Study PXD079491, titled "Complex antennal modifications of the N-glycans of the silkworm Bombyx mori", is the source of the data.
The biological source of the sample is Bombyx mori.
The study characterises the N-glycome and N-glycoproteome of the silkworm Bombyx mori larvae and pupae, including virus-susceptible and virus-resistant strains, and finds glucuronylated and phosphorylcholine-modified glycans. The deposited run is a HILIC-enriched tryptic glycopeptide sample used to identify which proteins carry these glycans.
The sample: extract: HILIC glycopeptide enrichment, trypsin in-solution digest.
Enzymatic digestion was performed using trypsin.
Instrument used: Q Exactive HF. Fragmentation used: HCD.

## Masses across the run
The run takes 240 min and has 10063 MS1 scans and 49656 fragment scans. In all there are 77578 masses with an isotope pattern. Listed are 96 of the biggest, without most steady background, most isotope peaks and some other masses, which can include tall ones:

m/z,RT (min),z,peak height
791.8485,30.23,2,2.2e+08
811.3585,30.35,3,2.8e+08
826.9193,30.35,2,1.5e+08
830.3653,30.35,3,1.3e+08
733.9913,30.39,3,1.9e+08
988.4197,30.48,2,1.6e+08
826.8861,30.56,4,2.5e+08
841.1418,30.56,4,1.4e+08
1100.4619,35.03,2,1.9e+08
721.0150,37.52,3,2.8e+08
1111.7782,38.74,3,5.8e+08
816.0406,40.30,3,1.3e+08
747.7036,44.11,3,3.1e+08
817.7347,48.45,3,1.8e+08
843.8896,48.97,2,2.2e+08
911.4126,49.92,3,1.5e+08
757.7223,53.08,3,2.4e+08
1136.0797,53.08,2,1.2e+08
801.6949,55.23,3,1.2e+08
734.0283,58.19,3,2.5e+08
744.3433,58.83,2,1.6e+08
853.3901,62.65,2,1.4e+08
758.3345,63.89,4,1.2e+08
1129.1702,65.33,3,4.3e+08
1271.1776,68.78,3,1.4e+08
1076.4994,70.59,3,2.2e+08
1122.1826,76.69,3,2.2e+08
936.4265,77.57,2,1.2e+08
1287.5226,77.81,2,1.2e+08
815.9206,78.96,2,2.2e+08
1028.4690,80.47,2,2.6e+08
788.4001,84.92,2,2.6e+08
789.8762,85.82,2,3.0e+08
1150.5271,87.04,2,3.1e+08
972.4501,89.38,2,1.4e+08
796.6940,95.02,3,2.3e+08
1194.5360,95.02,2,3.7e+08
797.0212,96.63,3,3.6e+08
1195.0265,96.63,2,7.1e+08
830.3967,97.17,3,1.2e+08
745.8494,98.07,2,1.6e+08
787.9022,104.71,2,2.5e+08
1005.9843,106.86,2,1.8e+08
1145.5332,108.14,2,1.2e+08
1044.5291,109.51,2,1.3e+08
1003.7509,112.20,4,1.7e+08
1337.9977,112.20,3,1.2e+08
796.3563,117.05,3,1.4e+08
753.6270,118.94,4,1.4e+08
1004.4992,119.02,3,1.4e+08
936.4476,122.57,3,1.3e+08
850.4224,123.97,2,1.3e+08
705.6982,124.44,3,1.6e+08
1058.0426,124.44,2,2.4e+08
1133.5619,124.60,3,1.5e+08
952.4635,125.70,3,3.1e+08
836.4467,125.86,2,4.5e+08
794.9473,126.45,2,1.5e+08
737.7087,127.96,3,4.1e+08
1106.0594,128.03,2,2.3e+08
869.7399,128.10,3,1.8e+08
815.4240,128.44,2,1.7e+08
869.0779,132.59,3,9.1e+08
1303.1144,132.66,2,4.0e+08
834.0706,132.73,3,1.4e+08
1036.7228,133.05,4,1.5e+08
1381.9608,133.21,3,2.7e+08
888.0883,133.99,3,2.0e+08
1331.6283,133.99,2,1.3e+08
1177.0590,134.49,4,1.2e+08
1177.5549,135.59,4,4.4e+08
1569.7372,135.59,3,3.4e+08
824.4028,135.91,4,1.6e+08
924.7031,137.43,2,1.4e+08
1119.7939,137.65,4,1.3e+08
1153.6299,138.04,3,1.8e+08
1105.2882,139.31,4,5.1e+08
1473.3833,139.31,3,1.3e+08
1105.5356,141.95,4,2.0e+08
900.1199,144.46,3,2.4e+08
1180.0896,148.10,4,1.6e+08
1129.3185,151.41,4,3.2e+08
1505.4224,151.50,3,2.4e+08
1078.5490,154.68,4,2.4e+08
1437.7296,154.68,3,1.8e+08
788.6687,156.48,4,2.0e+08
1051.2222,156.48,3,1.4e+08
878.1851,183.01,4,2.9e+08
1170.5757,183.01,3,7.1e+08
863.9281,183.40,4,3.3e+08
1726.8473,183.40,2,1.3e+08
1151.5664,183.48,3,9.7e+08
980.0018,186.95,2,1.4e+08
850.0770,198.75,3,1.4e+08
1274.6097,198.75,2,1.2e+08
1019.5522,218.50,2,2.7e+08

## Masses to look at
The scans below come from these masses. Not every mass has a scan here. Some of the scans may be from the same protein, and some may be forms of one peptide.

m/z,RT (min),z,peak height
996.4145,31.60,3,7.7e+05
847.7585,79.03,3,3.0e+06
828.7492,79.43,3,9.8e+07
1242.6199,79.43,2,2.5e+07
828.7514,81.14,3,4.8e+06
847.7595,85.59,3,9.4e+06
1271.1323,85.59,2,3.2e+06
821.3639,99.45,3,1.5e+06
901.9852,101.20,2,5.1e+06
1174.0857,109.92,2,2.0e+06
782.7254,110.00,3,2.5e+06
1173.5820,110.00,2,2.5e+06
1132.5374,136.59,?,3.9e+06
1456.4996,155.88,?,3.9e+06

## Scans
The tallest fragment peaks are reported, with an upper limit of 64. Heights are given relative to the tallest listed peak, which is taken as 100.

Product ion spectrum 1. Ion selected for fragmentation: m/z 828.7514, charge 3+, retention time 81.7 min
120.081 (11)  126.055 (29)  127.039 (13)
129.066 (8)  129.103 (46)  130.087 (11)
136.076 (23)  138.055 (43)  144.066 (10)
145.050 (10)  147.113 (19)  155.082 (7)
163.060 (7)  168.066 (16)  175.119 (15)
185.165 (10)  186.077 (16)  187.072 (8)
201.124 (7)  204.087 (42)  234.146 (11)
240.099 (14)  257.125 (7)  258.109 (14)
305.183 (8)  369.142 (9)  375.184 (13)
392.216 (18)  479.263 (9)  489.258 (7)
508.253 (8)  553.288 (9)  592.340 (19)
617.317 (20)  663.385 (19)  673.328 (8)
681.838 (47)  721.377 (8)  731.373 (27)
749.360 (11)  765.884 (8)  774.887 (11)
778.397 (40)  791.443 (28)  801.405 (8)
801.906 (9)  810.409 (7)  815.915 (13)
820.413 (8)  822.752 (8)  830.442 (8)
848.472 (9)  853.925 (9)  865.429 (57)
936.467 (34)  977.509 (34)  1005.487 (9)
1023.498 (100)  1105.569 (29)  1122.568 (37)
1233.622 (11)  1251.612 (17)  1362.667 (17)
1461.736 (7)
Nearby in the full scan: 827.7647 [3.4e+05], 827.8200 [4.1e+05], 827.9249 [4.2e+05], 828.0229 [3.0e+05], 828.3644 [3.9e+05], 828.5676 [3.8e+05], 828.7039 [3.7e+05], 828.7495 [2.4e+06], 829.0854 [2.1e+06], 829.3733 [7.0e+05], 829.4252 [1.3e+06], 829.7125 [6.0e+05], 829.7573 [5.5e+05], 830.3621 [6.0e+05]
Suggested sequence: IVEHLAQGEQQEVSASGESLSASK (very strong)
Marked peaks: 129.103 -> y1-H2O, 130.087 -> y1-NH3, 147.113 -> y1, 185.165 -> a2, 187.072 -> int(GE), 201.124 -> int(SL), 234.146 -> y2, 240.099 -> int(EQ-H2O), 257.125 -> int(QQ), 258.109 -> int(EQ), 305.183 -> y3, 392.216 -> y4, 479.263 -> b4, 489.258 -> b9^2, 553.288 -> b10^2, 617.317 -> b11^2, 663.385 -> b6, 673.328 -> b12-NH3^2, 681.838 -> b12^2, 721.377 -> y7, 731.373 -> b13^2, 765.884 -> b14-H2O^2, 774.887 -> b14^2, 778.397 -> y8, 791.443 -> b7, 801.405 -> b15-H2O^2, 801.906 -> b15-H2O^2 iso1, 810.409 -> b15^2, 822.752 -> parent-H2O^3, 848.472 -> b8, 853.925 -> b16^2, 865.429 -> y9, 936.467 -> y10, 977.509 -> b9, 1005.487 -> y11-H2O, 1023.498 -> y11, 1105.569 -> b10, 1122.568 -> y12, 1233.622 -> b11, 1251.612 -> y13, 1362.667 -> b12, 1461.736 -> b13

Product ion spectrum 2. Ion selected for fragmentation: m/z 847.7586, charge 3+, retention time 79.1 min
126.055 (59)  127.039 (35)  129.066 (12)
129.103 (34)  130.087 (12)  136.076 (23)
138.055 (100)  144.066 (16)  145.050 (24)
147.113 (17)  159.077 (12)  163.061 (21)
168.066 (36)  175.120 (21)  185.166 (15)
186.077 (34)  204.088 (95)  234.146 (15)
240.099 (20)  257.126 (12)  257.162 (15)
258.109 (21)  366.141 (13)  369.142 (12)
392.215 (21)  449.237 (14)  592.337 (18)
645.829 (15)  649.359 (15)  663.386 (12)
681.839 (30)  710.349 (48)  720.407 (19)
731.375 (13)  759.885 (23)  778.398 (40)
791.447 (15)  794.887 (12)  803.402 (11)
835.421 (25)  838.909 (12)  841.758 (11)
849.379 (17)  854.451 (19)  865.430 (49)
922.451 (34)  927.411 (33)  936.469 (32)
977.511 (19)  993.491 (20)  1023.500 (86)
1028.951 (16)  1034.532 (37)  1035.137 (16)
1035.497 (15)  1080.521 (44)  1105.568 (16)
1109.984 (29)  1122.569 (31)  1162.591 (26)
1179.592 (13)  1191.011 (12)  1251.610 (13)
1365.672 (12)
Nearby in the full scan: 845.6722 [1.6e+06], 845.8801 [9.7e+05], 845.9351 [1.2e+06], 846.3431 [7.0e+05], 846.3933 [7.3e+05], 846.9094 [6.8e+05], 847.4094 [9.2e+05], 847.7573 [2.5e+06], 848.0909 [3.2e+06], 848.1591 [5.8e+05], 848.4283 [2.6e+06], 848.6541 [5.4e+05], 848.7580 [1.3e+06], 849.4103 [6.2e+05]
Suggested sequence: IVEH(cam)LAQGEQQEVSASGESLSASK (weak); else IVEHLAQGE(cam)QQEVSASGESLSASK (very weak); else IVE(cam)HLAQGEQQEVSASGESLSASK (very weak)
Marked peaks for the leading candidate: 129.103 -> y1-H2O, 130.087 -> y1-NH3, 147.113 -> y1, 185.166 -> a2, 234.146 -> y2, 257.126 -> int(AQG), 392.215 -> y4, 592.337 -> y6, 645.829 -> b11^2, 710.349 -> b12^2, 720.407 -> b6, 759.885 -> b13^2, 778.398 -> y8, 794.887 -> b14-NH3^2, 803.402 -> b14^2, 841.758 -> parent-H2O^3, 865.430 -> y9, 936.469 -> y10, 1023.500 -> y11, 1034.532 -> b9, 1122.569 -> y12, 1162.591 -> b10, 1251.610 -> y13

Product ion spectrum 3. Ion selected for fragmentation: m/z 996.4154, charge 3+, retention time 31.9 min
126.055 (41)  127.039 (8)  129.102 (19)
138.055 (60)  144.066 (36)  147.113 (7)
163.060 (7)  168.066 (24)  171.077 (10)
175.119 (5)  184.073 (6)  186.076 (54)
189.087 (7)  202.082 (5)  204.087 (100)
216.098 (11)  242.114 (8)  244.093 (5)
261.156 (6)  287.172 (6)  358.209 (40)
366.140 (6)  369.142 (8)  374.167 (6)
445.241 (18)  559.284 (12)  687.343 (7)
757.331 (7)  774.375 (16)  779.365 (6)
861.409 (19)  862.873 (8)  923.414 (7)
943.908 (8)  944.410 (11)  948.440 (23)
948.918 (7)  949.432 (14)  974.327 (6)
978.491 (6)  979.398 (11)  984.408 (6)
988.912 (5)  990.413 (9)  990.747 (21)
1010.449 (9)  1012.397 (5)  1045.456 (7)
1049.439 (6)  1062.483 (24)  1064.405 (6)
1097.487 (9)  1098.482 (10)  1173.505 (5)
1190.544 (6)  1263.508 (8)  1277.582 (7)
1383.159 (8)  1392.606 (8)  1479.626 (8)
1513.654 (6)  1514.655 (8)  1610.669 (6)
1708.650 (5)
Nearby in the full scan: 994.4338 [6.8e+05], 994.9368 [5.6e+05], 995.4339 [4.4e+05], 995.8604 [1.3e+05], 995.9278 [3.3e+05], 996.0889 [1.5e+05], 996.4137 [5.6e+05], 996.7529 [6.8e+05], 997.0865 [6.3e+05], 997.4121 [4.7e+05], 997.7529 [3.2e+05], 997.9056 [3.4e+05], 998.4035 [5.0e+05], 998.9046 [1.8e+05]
Suggested sequence: STANTNNTSGDAEGSTSDSQNSSSQNSPNK (very strong)
Marked peaks: 129.102 -> y1-H2O, 147.113 -> y1, 171.077 -> b2-H2O, 189.087 -> b2, 242.114 -> b3-H2O, 244.093 -> int(GDA), 261.156 -> y2, 358.209 -> y3, 374.167 -> b4, 445.241 -> y4, 559.284 -> y5, 687.343 -> y6, 774.375 -> y7, 861.409 -> y8, 862.873 -> y17^2, 948.440 -> y9, 990.413 -> parent-H2O^3, 990.747 -> parent-NH3^3, 1045.456 -> y10-NH3, 1062.483 -> y10, 1173.505 -> y11-NH3, 1190.544 -> y11, 1263.508 -> b13, 1277.582 -> y12, 1392.606 -> y13, 1479.626 -> y14

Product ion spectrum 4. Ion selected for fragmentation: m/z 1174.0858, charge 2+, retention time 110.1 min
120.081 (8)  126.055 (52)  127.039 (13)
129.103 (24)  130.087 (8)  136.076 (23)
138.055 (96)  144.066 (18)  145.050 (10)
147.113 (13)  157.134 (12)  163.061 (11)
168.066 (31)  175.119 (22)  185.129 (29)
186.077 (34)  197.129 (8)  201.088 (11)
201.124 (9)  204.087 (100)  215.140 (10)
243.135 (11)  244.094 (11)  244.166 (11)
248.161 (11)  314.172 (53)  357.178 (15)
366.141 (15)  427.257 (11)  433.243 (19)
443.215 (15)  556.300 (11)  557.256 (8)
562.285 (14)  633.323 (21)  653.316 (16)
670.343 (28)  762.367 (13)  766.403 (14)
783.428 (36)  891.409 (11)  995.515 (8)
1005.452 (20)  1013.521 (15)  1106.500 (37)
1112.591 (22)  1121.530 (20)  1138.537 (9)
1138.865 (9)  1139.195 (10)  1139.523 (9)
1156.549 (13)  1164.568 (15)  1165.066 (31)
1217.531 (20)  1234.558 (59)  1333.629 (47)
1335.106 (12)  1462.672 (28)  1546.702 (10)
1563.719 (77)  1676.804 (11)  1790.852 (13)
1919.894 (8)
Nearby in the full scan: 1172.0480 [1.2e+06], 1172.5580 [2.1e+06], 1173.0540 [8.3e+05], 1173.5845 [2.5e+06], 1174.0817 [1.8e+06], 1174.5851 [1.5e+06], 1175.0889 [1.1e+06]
Suggested sequence: IAEIENITEVQTNEEAENATK as its M+1 isotope (very strong)
Marked peaks: 129.103 -> y1-H2O, 130.087 -> y1-NH3, 147.113 -> y1, 157.134 -> a2, 185.129 -> b2, 197.129 -> int(IT-H2O), 201.088 -> int(AE), 215.140 -> int(IT), 243.135 -> int(EI), 244.094 -> int(EN), 248.161 -> y2, 314.172 -> b3, 357.178 -> int(IEN), 427.257 -> b4, 433.243 -> y4, 443.215 -> int(AEIE), 556.300 -> b5, 562.285 -> y5, 633.323 -> y6, 653.316 -> b6-NH3, 670.343 -> b6, 762.367 -> y7, 766.403 -> b7-NH3, 783.428 -> b7, 891.409 -> y8, 995.515 -> b9-H2O, 1005.452 -> y9, 1013.521 -> b9, 1106.500 -> y10, 1112.591 -> b10, 1164.568 -> parent-H2O^2, 1165.066 -> parent-NH3^2, 1217.531 -> y11-NH3, 1234.558 -> y11, 1333.629 -> y12, 1462.672 -> y13, 1546.702 -> y14-NH3, 1563.719 -> y14, 1676.804 -> y15, 1790.852 -> y16, 1919.894 -> y17

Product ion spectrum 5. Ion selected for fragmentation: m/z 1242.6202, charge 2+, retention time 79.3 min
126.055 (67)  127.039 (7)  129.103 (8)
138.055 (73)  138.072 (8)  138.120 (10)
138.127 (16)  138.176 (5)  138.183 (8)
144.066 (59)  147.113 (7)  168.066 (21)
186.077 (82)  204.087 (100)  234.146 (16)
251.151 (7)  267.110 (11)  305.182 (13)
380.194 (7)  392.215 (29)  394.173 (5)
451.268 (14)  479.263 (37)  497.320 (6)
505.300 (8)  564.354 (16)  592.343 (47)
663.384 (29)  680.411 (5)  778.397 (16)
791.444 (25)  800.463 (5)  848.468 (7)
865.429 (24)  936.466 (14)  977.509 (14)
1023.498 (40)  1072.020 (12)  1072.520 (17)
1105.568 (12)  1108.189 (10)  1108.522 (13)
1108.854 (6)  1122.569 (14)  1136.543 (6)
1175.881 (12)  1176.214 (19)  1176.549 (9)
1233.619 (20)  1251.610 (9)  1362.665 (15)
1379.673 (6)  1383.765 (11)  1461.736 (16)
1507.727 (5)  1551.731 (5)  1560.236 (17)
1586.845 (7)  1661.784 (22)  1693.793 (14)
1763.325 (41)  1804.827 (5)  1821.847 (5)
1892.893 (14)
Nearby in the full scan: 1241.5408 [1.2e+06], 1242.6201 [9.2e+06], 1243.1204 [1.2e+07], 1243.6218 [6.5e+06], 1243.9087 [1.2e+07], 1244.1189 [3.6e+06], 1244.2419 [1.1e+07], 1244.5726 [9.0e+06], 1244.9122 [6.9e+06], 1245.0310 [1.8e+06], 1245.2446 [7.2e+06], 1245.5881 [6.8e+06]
Same neutral mass as scan 1, at another charge, but 2 min earlier. Recurring here: that scan's y3, y4, y8, y9, y10, y11, y12 and y13.
Suggested sequence: IVEHLAQGEQQEVSASGESLSASK (very strong)
Marked peaks: 129.103 -> y1-H2O, 147.113 -> y1, 234.146 -> y2, 305.182 -> y3, 380.194 -> int(EHL), 392.215 -> y4, 451.268 -> a4, 479.263 -> b4, 505.300 -> y5, 564.354 -> a5, 592.343 -> b5, 663.384 -> b6, 778.397 -> y8, 791.444 -> b7, 848.468 -> b8, 865.429 -> y9, 936.466 -> y10, 977.509 -> b9, 1023.498 -> y11, 1072.020 -> y21^2, 1072.520 -> y21^2 iso1, 1105.568 -> b10, 1122.569 -> y12, 1136.543 -> y22^2, 1233.619 -> b11, 1251.610 -> y13, 1362.665 -> b12, 1379.673 -> y14, 1461.736 -> b13, 1507.727 -> y15, 1693.793 -> y17, 1804.827 -> y18-NH3, 1821.847 -> y18, 1892.893 -> b18

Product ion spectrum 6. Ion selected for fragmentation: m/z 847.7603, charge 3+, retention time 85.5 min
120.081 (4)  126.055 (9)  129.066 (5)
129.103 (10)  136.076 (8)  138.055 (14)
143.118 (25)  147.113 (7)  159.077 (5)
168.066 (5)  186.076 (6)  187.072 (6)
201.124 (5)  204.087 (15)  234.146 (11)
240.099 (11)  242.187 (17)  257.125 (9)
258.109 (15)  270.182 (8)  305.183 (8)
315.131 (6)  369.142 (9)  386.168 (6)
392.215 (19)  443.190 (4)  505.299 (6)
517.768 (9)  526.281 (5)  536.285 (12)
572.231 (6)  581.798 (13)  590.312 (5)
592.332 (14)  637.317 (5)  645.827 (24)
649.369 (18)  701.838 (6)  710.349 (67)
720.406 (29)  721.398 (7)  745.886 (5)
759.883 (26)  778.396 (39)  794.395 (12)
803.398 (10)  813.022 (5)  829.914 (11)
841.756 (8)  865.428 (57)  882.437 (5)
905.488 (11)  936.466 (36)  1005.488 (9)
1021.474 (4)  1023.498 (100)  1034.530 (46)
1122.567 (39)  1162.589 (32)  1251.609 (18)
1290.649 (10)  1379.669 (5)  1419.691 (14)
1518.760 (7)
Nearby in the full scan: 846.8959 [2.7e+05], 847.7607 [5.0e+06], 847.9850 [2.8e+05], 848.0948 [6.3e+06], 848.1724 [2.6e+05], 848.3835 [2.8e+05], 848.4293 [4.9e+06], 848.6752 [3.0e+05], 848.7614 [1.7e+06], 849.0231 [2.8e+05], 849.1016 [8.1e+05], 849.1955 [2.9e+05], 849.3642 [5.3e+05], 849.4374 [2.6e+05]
Suggested sequence: (cam)-IVEHLAQGEQQEVSASGESLSASK (very weak); else IVEH(cam)LAQGEQQEVSASGESLSASK (very weak)
Marked peaks for the leading candidate: 129.103 -> y1-H2O, 143.118 -> a1, 147.113 -> y1, 159.077 -> int(SA), 187.072 -> int(GE), 201.124 -> int(SL), 234.146 -> y2, 240.099 -> int(EQ-H2O), 242.187 -> a2, 257.125 -> int(QQ), 258.109 -> int(EQ), 270.182 -> b2, 305.183 -> y3, 315.131 -> int(QGE), 386.168 -> int(EQQ), 392.215 -> y4, 443.190 -> int(QGEQ), 505.299 -> y5, 517.768 -> b9^2, 536.285 -> b4, 581.798 -> b10^2, 592.332 -> y6, 637.317 -> b11-NH3^2, 645.827 -> b11^2, 649.369 -> b5, 701.838 -> b12-NH3^2, 710.349 -> b12^2, 720.406 -> b6, 759.883 -> b13^2, 778.396 -> y8, 794.395 -> b14-H2O^2, 803.398 -> b14^2, 829.914 -> b15-H2O^2, 841.756 -> parent-H2O^3, 865.428 -> y9, 882.437 -> b16^2, 905.488 -> b8, 936.466 -> y10, 1005.488 -> y11-H2O, 1023.498 -> y11, 1034.530 -> b9, 1122.567 -> y12, 1162.589 -> b10, 1251.609 -> y13, 1290.649 -> b11, 1379.669 -> y14, 1419.691 -> b12, 1518.760 -> b13

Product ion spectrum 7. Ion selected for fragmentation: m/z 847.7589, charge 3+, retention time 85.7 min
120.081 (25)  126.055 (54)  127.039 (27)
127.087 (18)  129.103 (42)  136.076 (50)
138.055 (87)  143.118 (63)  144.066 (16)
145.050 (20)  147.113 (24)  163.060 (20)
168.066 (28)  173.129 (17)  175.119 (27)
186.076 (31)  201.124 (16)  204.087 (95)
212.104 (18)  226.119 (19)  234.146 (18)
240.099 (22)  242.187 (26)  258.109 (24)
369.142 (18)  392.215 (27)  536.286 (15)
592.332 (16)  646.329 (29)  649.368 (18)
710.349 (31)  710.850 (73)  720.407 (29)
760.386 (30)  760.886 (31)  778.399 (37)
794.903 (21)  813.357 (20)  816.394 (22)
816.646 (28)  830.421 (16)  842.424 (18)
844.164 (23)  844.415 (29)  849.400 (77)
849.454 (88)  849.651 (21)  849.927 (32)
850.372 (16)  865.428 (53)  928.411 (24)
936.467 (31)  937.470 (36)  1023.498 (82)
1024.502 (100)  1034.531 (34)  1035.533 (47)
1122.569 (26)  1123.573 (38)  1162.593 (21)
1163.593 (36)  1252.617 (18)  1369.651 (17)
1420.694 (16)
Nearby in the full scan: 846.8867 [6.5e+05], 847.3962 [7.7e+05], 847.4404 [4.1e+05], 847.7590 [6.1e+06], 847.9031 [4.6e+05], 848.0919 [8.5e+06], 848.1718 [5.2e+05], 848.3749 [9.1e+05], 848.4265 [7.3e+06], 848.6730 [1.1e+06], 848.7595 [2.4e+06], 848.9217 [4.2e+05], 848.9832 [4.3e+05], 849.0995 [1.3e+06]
Suggested sequence: IVEH(cam)LAQGEQQEVSASGESLSASK (weak); else (cam)-IVEHLAQGEQQEVSASGESLSASK (very weak); else IVE(cam)HLAQGEQQEVSASGESLSASK (very weak)
Marked peaks for the leading candidate: 129.103 -> y1-H2O, 147.113 -> y1, 234.146 -> y2, 392.215 -> y4, 536.286 -> b4, 592.332 -> y6, 649.368 -> b5, 710.349 -> b12^2, 720.407 -> b6, 760.386 -> y8-H2O, 778.399 -> y8, 865.428 -> y9, 936.467 -> y10, 937.470 -> y10 iso1, 1023.498 -> y11, 1024.502 -> y11 iso1, 1034.531 -> b9, 1122.569 -> y12, 1162.593 -> b10

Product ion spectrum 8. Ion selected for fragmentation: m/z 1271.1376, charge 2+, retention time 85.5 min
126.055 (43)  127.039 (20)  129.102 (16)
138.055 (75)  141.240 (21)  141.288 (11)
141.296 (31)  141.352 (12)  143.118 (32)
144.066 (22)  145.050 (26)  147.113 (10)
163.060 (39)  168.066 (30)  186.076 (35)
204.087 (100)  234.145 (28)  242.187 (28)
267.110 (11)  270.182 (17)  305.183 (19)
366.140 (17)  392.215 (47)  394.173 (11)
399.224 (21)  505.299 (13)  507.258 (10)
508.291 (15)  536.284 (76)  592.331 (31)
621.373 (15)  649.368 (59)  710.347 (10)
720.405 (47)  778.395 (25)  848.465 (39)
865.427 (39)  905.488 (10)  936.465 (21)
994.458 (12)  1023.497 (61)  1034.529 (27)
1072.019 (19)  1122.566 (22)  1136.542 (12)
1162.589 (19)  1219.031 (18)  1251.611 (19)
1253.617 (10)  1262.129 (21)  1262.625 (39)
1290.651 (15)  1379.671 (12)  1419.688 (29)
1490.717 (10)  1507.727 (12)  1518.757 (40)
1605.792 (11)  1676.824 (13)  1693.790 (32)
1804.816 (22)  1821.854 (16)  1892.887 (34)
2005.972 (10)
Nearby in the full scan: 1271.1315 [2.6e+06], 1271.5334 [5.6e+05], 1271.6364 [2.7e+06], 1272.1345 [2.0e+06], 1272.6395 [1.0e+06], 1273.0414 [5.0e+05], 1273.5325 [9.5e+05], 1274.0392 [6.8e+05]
Relative to scan 1, the neutral mass is about 57.03 Da heavier. Shared peaks include that scan's y3, y4, y8, y9, y10, y11, y12 and y13. Moved by the same mass: scan 1's b4 to 536.284, b6 to 720.405, b7 to 848.465, b8 to 905.488, b9 to 1034.529.
Suggested sequence: (cam)-IVEHLAQGEQQEVSASGESLSASK (moderate)
Marked peaks: 129.102 -> y1-H2O, 143.118 -> a1, 147.113 -> y1, 234.145 -> y2, 242.187 -> a2, 267.110 -> int(EH), 270.182 -> b2, 305.183 -> y3, 392.215 -> y4, 399.224 -> b3, 505.299 -> y5, 508.291 -> a4, 536.284 -> b4, 592.331 -> y6, 621.373 -> a5, 649.368 -> b5, 710.347 -> b12^2, 720.405 -> b6, 778.395 -> y8, 848.465 -> b7, 865.427 -> y9, 905.488 -> b8, 936.465 -> y10, 1023.497 -> y11, 1034.529 -> b9, 1072.019 -> y21^2, 1122.566 -> y12, 1136.542 -> y22^2, 1162.589 -> b10, 1251.611 -> y13, 1262.129 -> parent-H2O^2, 1262.625 -> parent-NH3^2, 1290.651 -> b11, 1379.671 -> y14, 1419.688 -> b12, 1507.727 -> y15, 1518.757 -> b13, 1605.792 -> b14, 1676.824 -> b15, 1693.790 -> y17, 1804.816 -> y18-NH3, 1821.854 -> y18, 1892.887 -> y19, 2005.972 -> y20

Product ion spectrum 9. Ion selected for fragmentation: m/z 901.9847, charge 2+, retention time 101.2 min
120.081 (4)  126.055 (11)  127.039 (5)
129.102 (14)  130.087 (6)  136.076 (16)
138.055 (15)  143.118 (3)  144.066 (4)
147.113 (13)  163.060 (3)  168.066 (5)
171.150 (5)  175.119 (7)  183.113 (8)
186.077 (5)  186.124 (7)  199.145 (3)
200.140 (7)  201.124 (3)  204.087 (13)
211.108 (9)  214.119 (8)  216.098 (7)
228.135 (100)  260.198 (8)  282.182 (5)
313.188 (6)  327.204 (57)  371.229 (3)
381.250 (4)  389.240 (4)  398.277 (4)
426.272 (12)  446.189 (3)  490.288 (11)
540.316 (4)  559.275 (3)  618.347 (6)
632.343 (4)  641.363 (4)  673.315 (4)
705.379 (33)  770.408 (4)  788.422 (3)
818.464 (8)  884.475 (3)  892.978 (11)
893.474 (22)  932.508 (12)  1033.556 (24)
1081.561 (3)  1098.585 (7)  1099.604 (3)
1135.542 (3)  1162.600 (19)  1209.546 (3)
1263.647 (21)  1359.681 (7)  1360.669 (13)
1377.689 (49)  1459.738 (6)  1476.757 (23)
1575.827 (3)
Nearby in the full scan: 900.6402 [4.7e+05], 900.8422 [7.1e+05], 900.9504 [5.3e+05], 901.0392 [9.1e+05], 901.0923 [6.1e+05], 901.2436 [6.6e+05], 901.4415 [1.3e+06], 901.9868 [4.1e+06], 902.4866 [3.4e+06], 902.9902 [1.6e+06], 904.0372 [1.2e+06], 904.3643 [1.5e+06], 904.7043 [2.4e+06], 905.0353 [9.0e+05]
Suggested sequence: LNVVNTETNISQTEIK (very strong)
Marked peaks: 129.102 -> y1-H2O, 130.087 -> y1-NH3, 147.113 -> y1, 171.150 -> int(VV-CO), 183.113 -> int(IS-H2O), 186.124 -> int(NV-CO), 199.145 -> int(VV), 200.140 -> a2, 201.124 -> int(IS), 211.108 -> b2-NH3, 214.119 -> int(NV), 216.098 -> int(NT), 228.135 -> b2, 260.198 -> y2, 313.188 -> int(NVV), 327.204 -> b3, 371.229 -> y3-H2O, 389.240 -> y3, 398.277 -> a4, 426.272 -> b4, 446.189 -> int(NTET), 490.288 -> y4, 540.316 -> b5, 618.347 -> y5, 641.363 -> b6, 705.379 -> y6, 770.408 -> b7, 788.422 -> y14^2, 818.464 -> y7, 892.978 -> parent-H2O^2, 893.474 -> parent-NH3^2, 932.508 -> y8, 1033.556 -> y9, 1081.561 -> b10-NH3, 1098.585 -> b10, 1162.600 -> y10, 1263.647 -> y11, 1359.681 -> y12-H2O, 1360.669 -> y12-NH3, 1377.689 -> y12, 1459.738 -> y13-NH3, 1476.757 -> y13, 1575.827 -> y14

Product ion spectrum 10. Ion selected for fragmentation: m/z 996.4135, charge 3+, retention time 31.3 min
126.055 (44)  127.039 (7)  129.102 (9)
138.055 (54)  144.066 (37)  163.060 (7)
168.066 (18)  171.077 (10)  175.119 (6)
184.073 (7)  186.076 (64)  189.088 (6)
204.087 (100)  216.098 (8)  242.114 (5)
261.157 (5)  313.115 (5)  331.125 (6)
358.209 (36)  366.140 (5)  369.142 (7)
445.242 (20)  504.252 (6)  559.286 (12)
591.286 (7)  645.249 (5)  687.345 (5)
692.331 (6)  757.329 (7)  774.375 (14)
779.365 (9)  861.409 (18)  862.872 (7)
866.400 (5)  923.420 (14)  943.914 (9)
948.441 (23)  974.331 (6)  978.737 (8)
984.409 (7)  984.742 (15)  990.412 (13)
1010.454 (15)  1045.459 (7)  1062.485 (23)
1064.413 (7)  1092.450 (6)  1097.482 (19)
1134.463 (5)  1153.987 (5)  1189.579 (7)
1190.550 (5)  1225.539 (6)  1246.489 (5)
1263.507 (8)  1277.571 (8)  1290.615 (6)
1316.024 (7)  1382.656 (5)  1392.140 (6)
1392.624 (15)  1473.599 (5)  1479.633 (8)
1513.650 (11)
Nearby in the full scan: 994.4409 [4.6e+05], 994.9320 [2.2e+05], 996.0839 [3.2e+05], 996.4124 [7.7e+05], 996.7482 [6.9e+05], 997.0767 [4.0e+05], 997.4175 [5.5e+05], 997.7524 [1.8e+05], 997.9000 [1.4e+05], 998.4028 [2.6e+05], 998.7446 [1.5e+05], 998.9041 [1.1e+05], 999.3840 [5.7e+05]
The same precursor as scan 3. The peaks in common include scan 3's y7, y8, y9, y10, y11, y12, y14 and y17^2.
Suggested sequence: STANTNNTSGDAEGSTSDSQNSSSQNSPNK (very strong)
Marked peaks: 129.102 -> y1-H2O, 171.077 -> b2-H2O, 189.088 -> b2, 242.114 -> b3-H2O, 261.157 -> y2, 313.115 -> int(DSQ-H2O), 331.125 -> int(DSQ), 358.209 -> y3, 445.242 -> y4, 559.286 -> y5, 687.345 -> y6, 774.375 -> y7, 861.409 -> y8, 862.872 -> y17^2, 948.441 -> y9, 990.412 -> parent-H2O^3, 1045.459 -> y10-NH3, 1062.485 -> y10, 1092.450 -> y22^2, 1134.463 -> b12, 1190.550 -> y11, 1246.489 -> b13-NH3, 1263.507 -> b13, 1277.571 -> y12, 1479.633 -> y14

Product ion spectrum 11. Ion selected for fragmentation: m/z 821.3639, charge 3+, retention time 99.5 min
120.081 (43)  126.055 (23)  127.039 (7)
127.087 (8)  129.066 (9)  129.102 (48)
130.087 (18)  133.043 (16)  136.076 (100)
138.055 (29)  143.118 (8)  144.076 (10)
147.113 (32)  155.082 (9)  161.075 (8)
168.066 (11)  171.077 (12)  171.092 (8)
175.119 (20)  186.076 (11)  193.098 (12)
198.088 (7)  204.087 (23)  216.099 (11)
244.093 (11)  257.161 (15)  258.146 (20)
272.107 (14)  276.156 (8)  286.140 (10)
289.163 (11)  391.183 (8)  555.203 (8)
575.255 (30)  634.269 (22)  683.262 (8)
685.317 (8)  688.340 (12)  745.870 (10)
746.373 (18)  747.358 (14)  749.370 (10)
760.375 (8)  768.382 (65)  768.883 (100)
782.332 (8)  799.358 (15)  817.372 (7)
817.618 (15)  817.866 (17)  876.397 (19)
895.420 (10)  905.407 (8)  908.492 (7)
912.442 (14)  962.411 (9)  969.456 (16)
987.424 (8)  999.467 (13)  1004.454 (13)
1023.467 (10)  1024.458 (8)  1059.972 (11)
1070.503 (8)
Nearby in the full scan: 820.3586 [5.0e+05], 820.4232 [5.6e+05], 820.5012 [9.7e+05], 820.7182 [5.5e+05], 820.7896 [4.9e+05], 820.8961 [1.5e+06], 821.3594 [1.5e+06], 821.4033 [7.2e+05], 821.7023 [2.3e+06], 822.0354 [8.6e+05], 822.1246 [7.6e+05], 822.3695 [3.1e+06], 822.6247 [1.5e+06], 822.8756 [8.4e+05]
Suggested sequence: QAENELNIEEC(cam)QQEINEDEK (very strong)
Marked peaks: 129.102 -> y1-H2O, 130.087 -> y1-NH3, 133.043 -> immonium C(cam), 147.113 -> y1, 258.146 -> y2-H2O, 276.156 -> y2, 391.183 -> y3, 555.203 -> b5-NH3, 634.269 -> y5, 685.317 -> b6, 747.358 -> y6, 782.332 -> b7-NH3, 799.358 -> b7, 876.397 -> y7, 895.420 -> b8-NH3, 912.442 -> b8, 987.424 -> y8-NH3, 1004.454 -> y8, 1023.467 -> b9-H2O, 1024.458 -> b9-NH3

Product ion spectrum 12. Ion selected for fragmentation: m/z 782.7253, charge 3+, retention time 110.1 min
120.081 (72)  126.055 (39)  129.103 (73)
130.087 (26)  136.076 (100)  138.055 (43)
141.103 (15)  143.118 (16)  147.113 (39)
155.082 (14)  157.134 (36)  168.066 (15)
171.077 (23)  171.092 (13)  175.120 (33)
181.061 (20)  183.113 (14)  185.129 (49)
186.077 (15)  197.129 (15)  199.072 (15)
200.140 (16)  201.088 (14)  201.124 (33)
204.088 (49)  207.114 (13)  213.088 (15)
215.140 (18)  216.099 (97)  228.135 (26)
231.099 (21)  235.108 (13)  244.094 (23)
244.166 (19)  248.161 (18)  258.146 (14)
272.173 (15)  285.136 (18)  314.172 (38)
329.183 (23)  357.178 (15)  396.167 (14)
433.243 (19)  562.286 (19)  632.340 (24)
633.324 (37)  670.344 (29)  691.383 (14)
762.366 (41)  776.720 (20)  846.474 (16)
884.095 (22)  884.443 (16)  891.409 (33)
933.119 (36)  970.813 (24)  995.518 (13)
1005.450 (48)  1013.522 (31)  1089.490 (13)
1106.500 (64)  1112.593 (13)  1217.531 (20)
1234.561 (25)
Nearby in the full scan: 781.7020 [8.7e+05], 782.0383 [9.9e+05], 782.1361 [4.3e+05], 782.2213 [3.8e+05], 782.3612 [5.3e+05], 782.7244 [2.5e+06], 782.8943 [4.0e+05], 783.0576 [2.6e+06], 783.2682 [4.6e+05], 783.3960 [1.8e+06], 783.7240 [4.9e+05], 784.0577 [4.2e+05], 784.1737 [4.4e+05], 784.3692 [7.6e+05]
Suggested sequence: IAEIENITEVQTNEEAENATK (very strong)
Marked peaks: 129.103 -> y1-H2O, 130.087 -> y1-NH3, 147.113 -> y1, 157.134 -> a2, 185.129 -> b2, 248.161 -> y2, 314.172 -> b3, 329.183 -> int(NIT), 357.178 -> int(IEN), 433.243 -> y4, 562.286 -> y5, 633.324 -> y6, 670.344 -> b6, 762.366 -> y7, 776.720 -> parent-H2O^3, 891.409 -> y8, 995.518 -> b9-H2O, 1005.450 -> y9, 1013.522 -> b9, 1106.500 -> y10, 1112.593 -> b10, 1217.531 -> y11-NH3, 1234.561 -> y11

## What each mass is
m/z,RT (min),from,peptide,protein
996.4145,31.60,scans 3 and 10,STANTNNTSGDAEGSTSDSQNSSSQNSPNK,Exuperantia (Q2F6A0)
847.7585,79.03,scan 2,IVEH(cam)LAQGEQQEVSASGESLSASK (only a guess),"Exuperantia (Q2F6A0), if the peptide is right"
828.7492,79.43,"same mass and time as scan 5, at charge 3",IVEHLAQGEQQEVSASGESLSASK,Exuperantia (Q2F6A0)
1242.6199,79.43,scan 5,IVEHLAQGEQQEVSASGESLSASK,Exuperantia (Q2F6A0)
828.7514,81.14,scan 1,IVEHLAQGEQQEVSASGESLSASK,Exuperantia (Q2F6A0)
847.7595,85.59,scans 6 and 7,IVEH(cam)LAQGEQQEVSASGESLSASK (only a guess),"Exuperantia (Q2F6A0), if the peptide is right"
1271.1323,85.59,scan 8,(cam)-IVEHLAQGEQQEVSASGESLSASK (uncertain),"Exuperantia (Q2F6A0), if the peptide is right"
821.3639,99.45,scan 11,QAENELNIEEC(cam)QQEINEDEK,DNA repair protein RAD50 (A0A8R2LWW5)
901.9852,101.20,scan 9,LNVVNTETNISQTEIK,DNA repair protein RAD50 (A0A8R2LWW5)
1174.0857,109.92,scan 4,IAEIENITEVQTNEEAENATK as its M+1 isotope,DNA repair protein RAD50 (A0A8R2LWW5)
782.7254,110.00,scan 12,IAEIENITEVQTNEEAENATK,DNA repair protein RAD50 (A0A8R2LWW5)
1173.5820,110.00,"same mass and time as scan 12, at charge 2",IAEIENITEVQTNEEAENATK,DNA repair protein RAD50 (A0A8R2LWW5)
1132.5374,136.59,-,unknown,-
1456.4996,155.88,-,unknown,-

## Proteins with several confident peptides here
- Scans 1, 3, 5 and 10: 2 peptides of Exuperantia (692812, Q2F6A0). These scans cover residues 214-237 and 364-393 of its 413 residues. Scans 2, 6, 7 and 8 may belong here too.
- Scans 4, 9, 11 and 12: 3 peptides of DNA repair protein RAD50 (A0A8R2LWW5). These scans cover residues 227-242, 379-399 and 491-510 of its 1304 residues.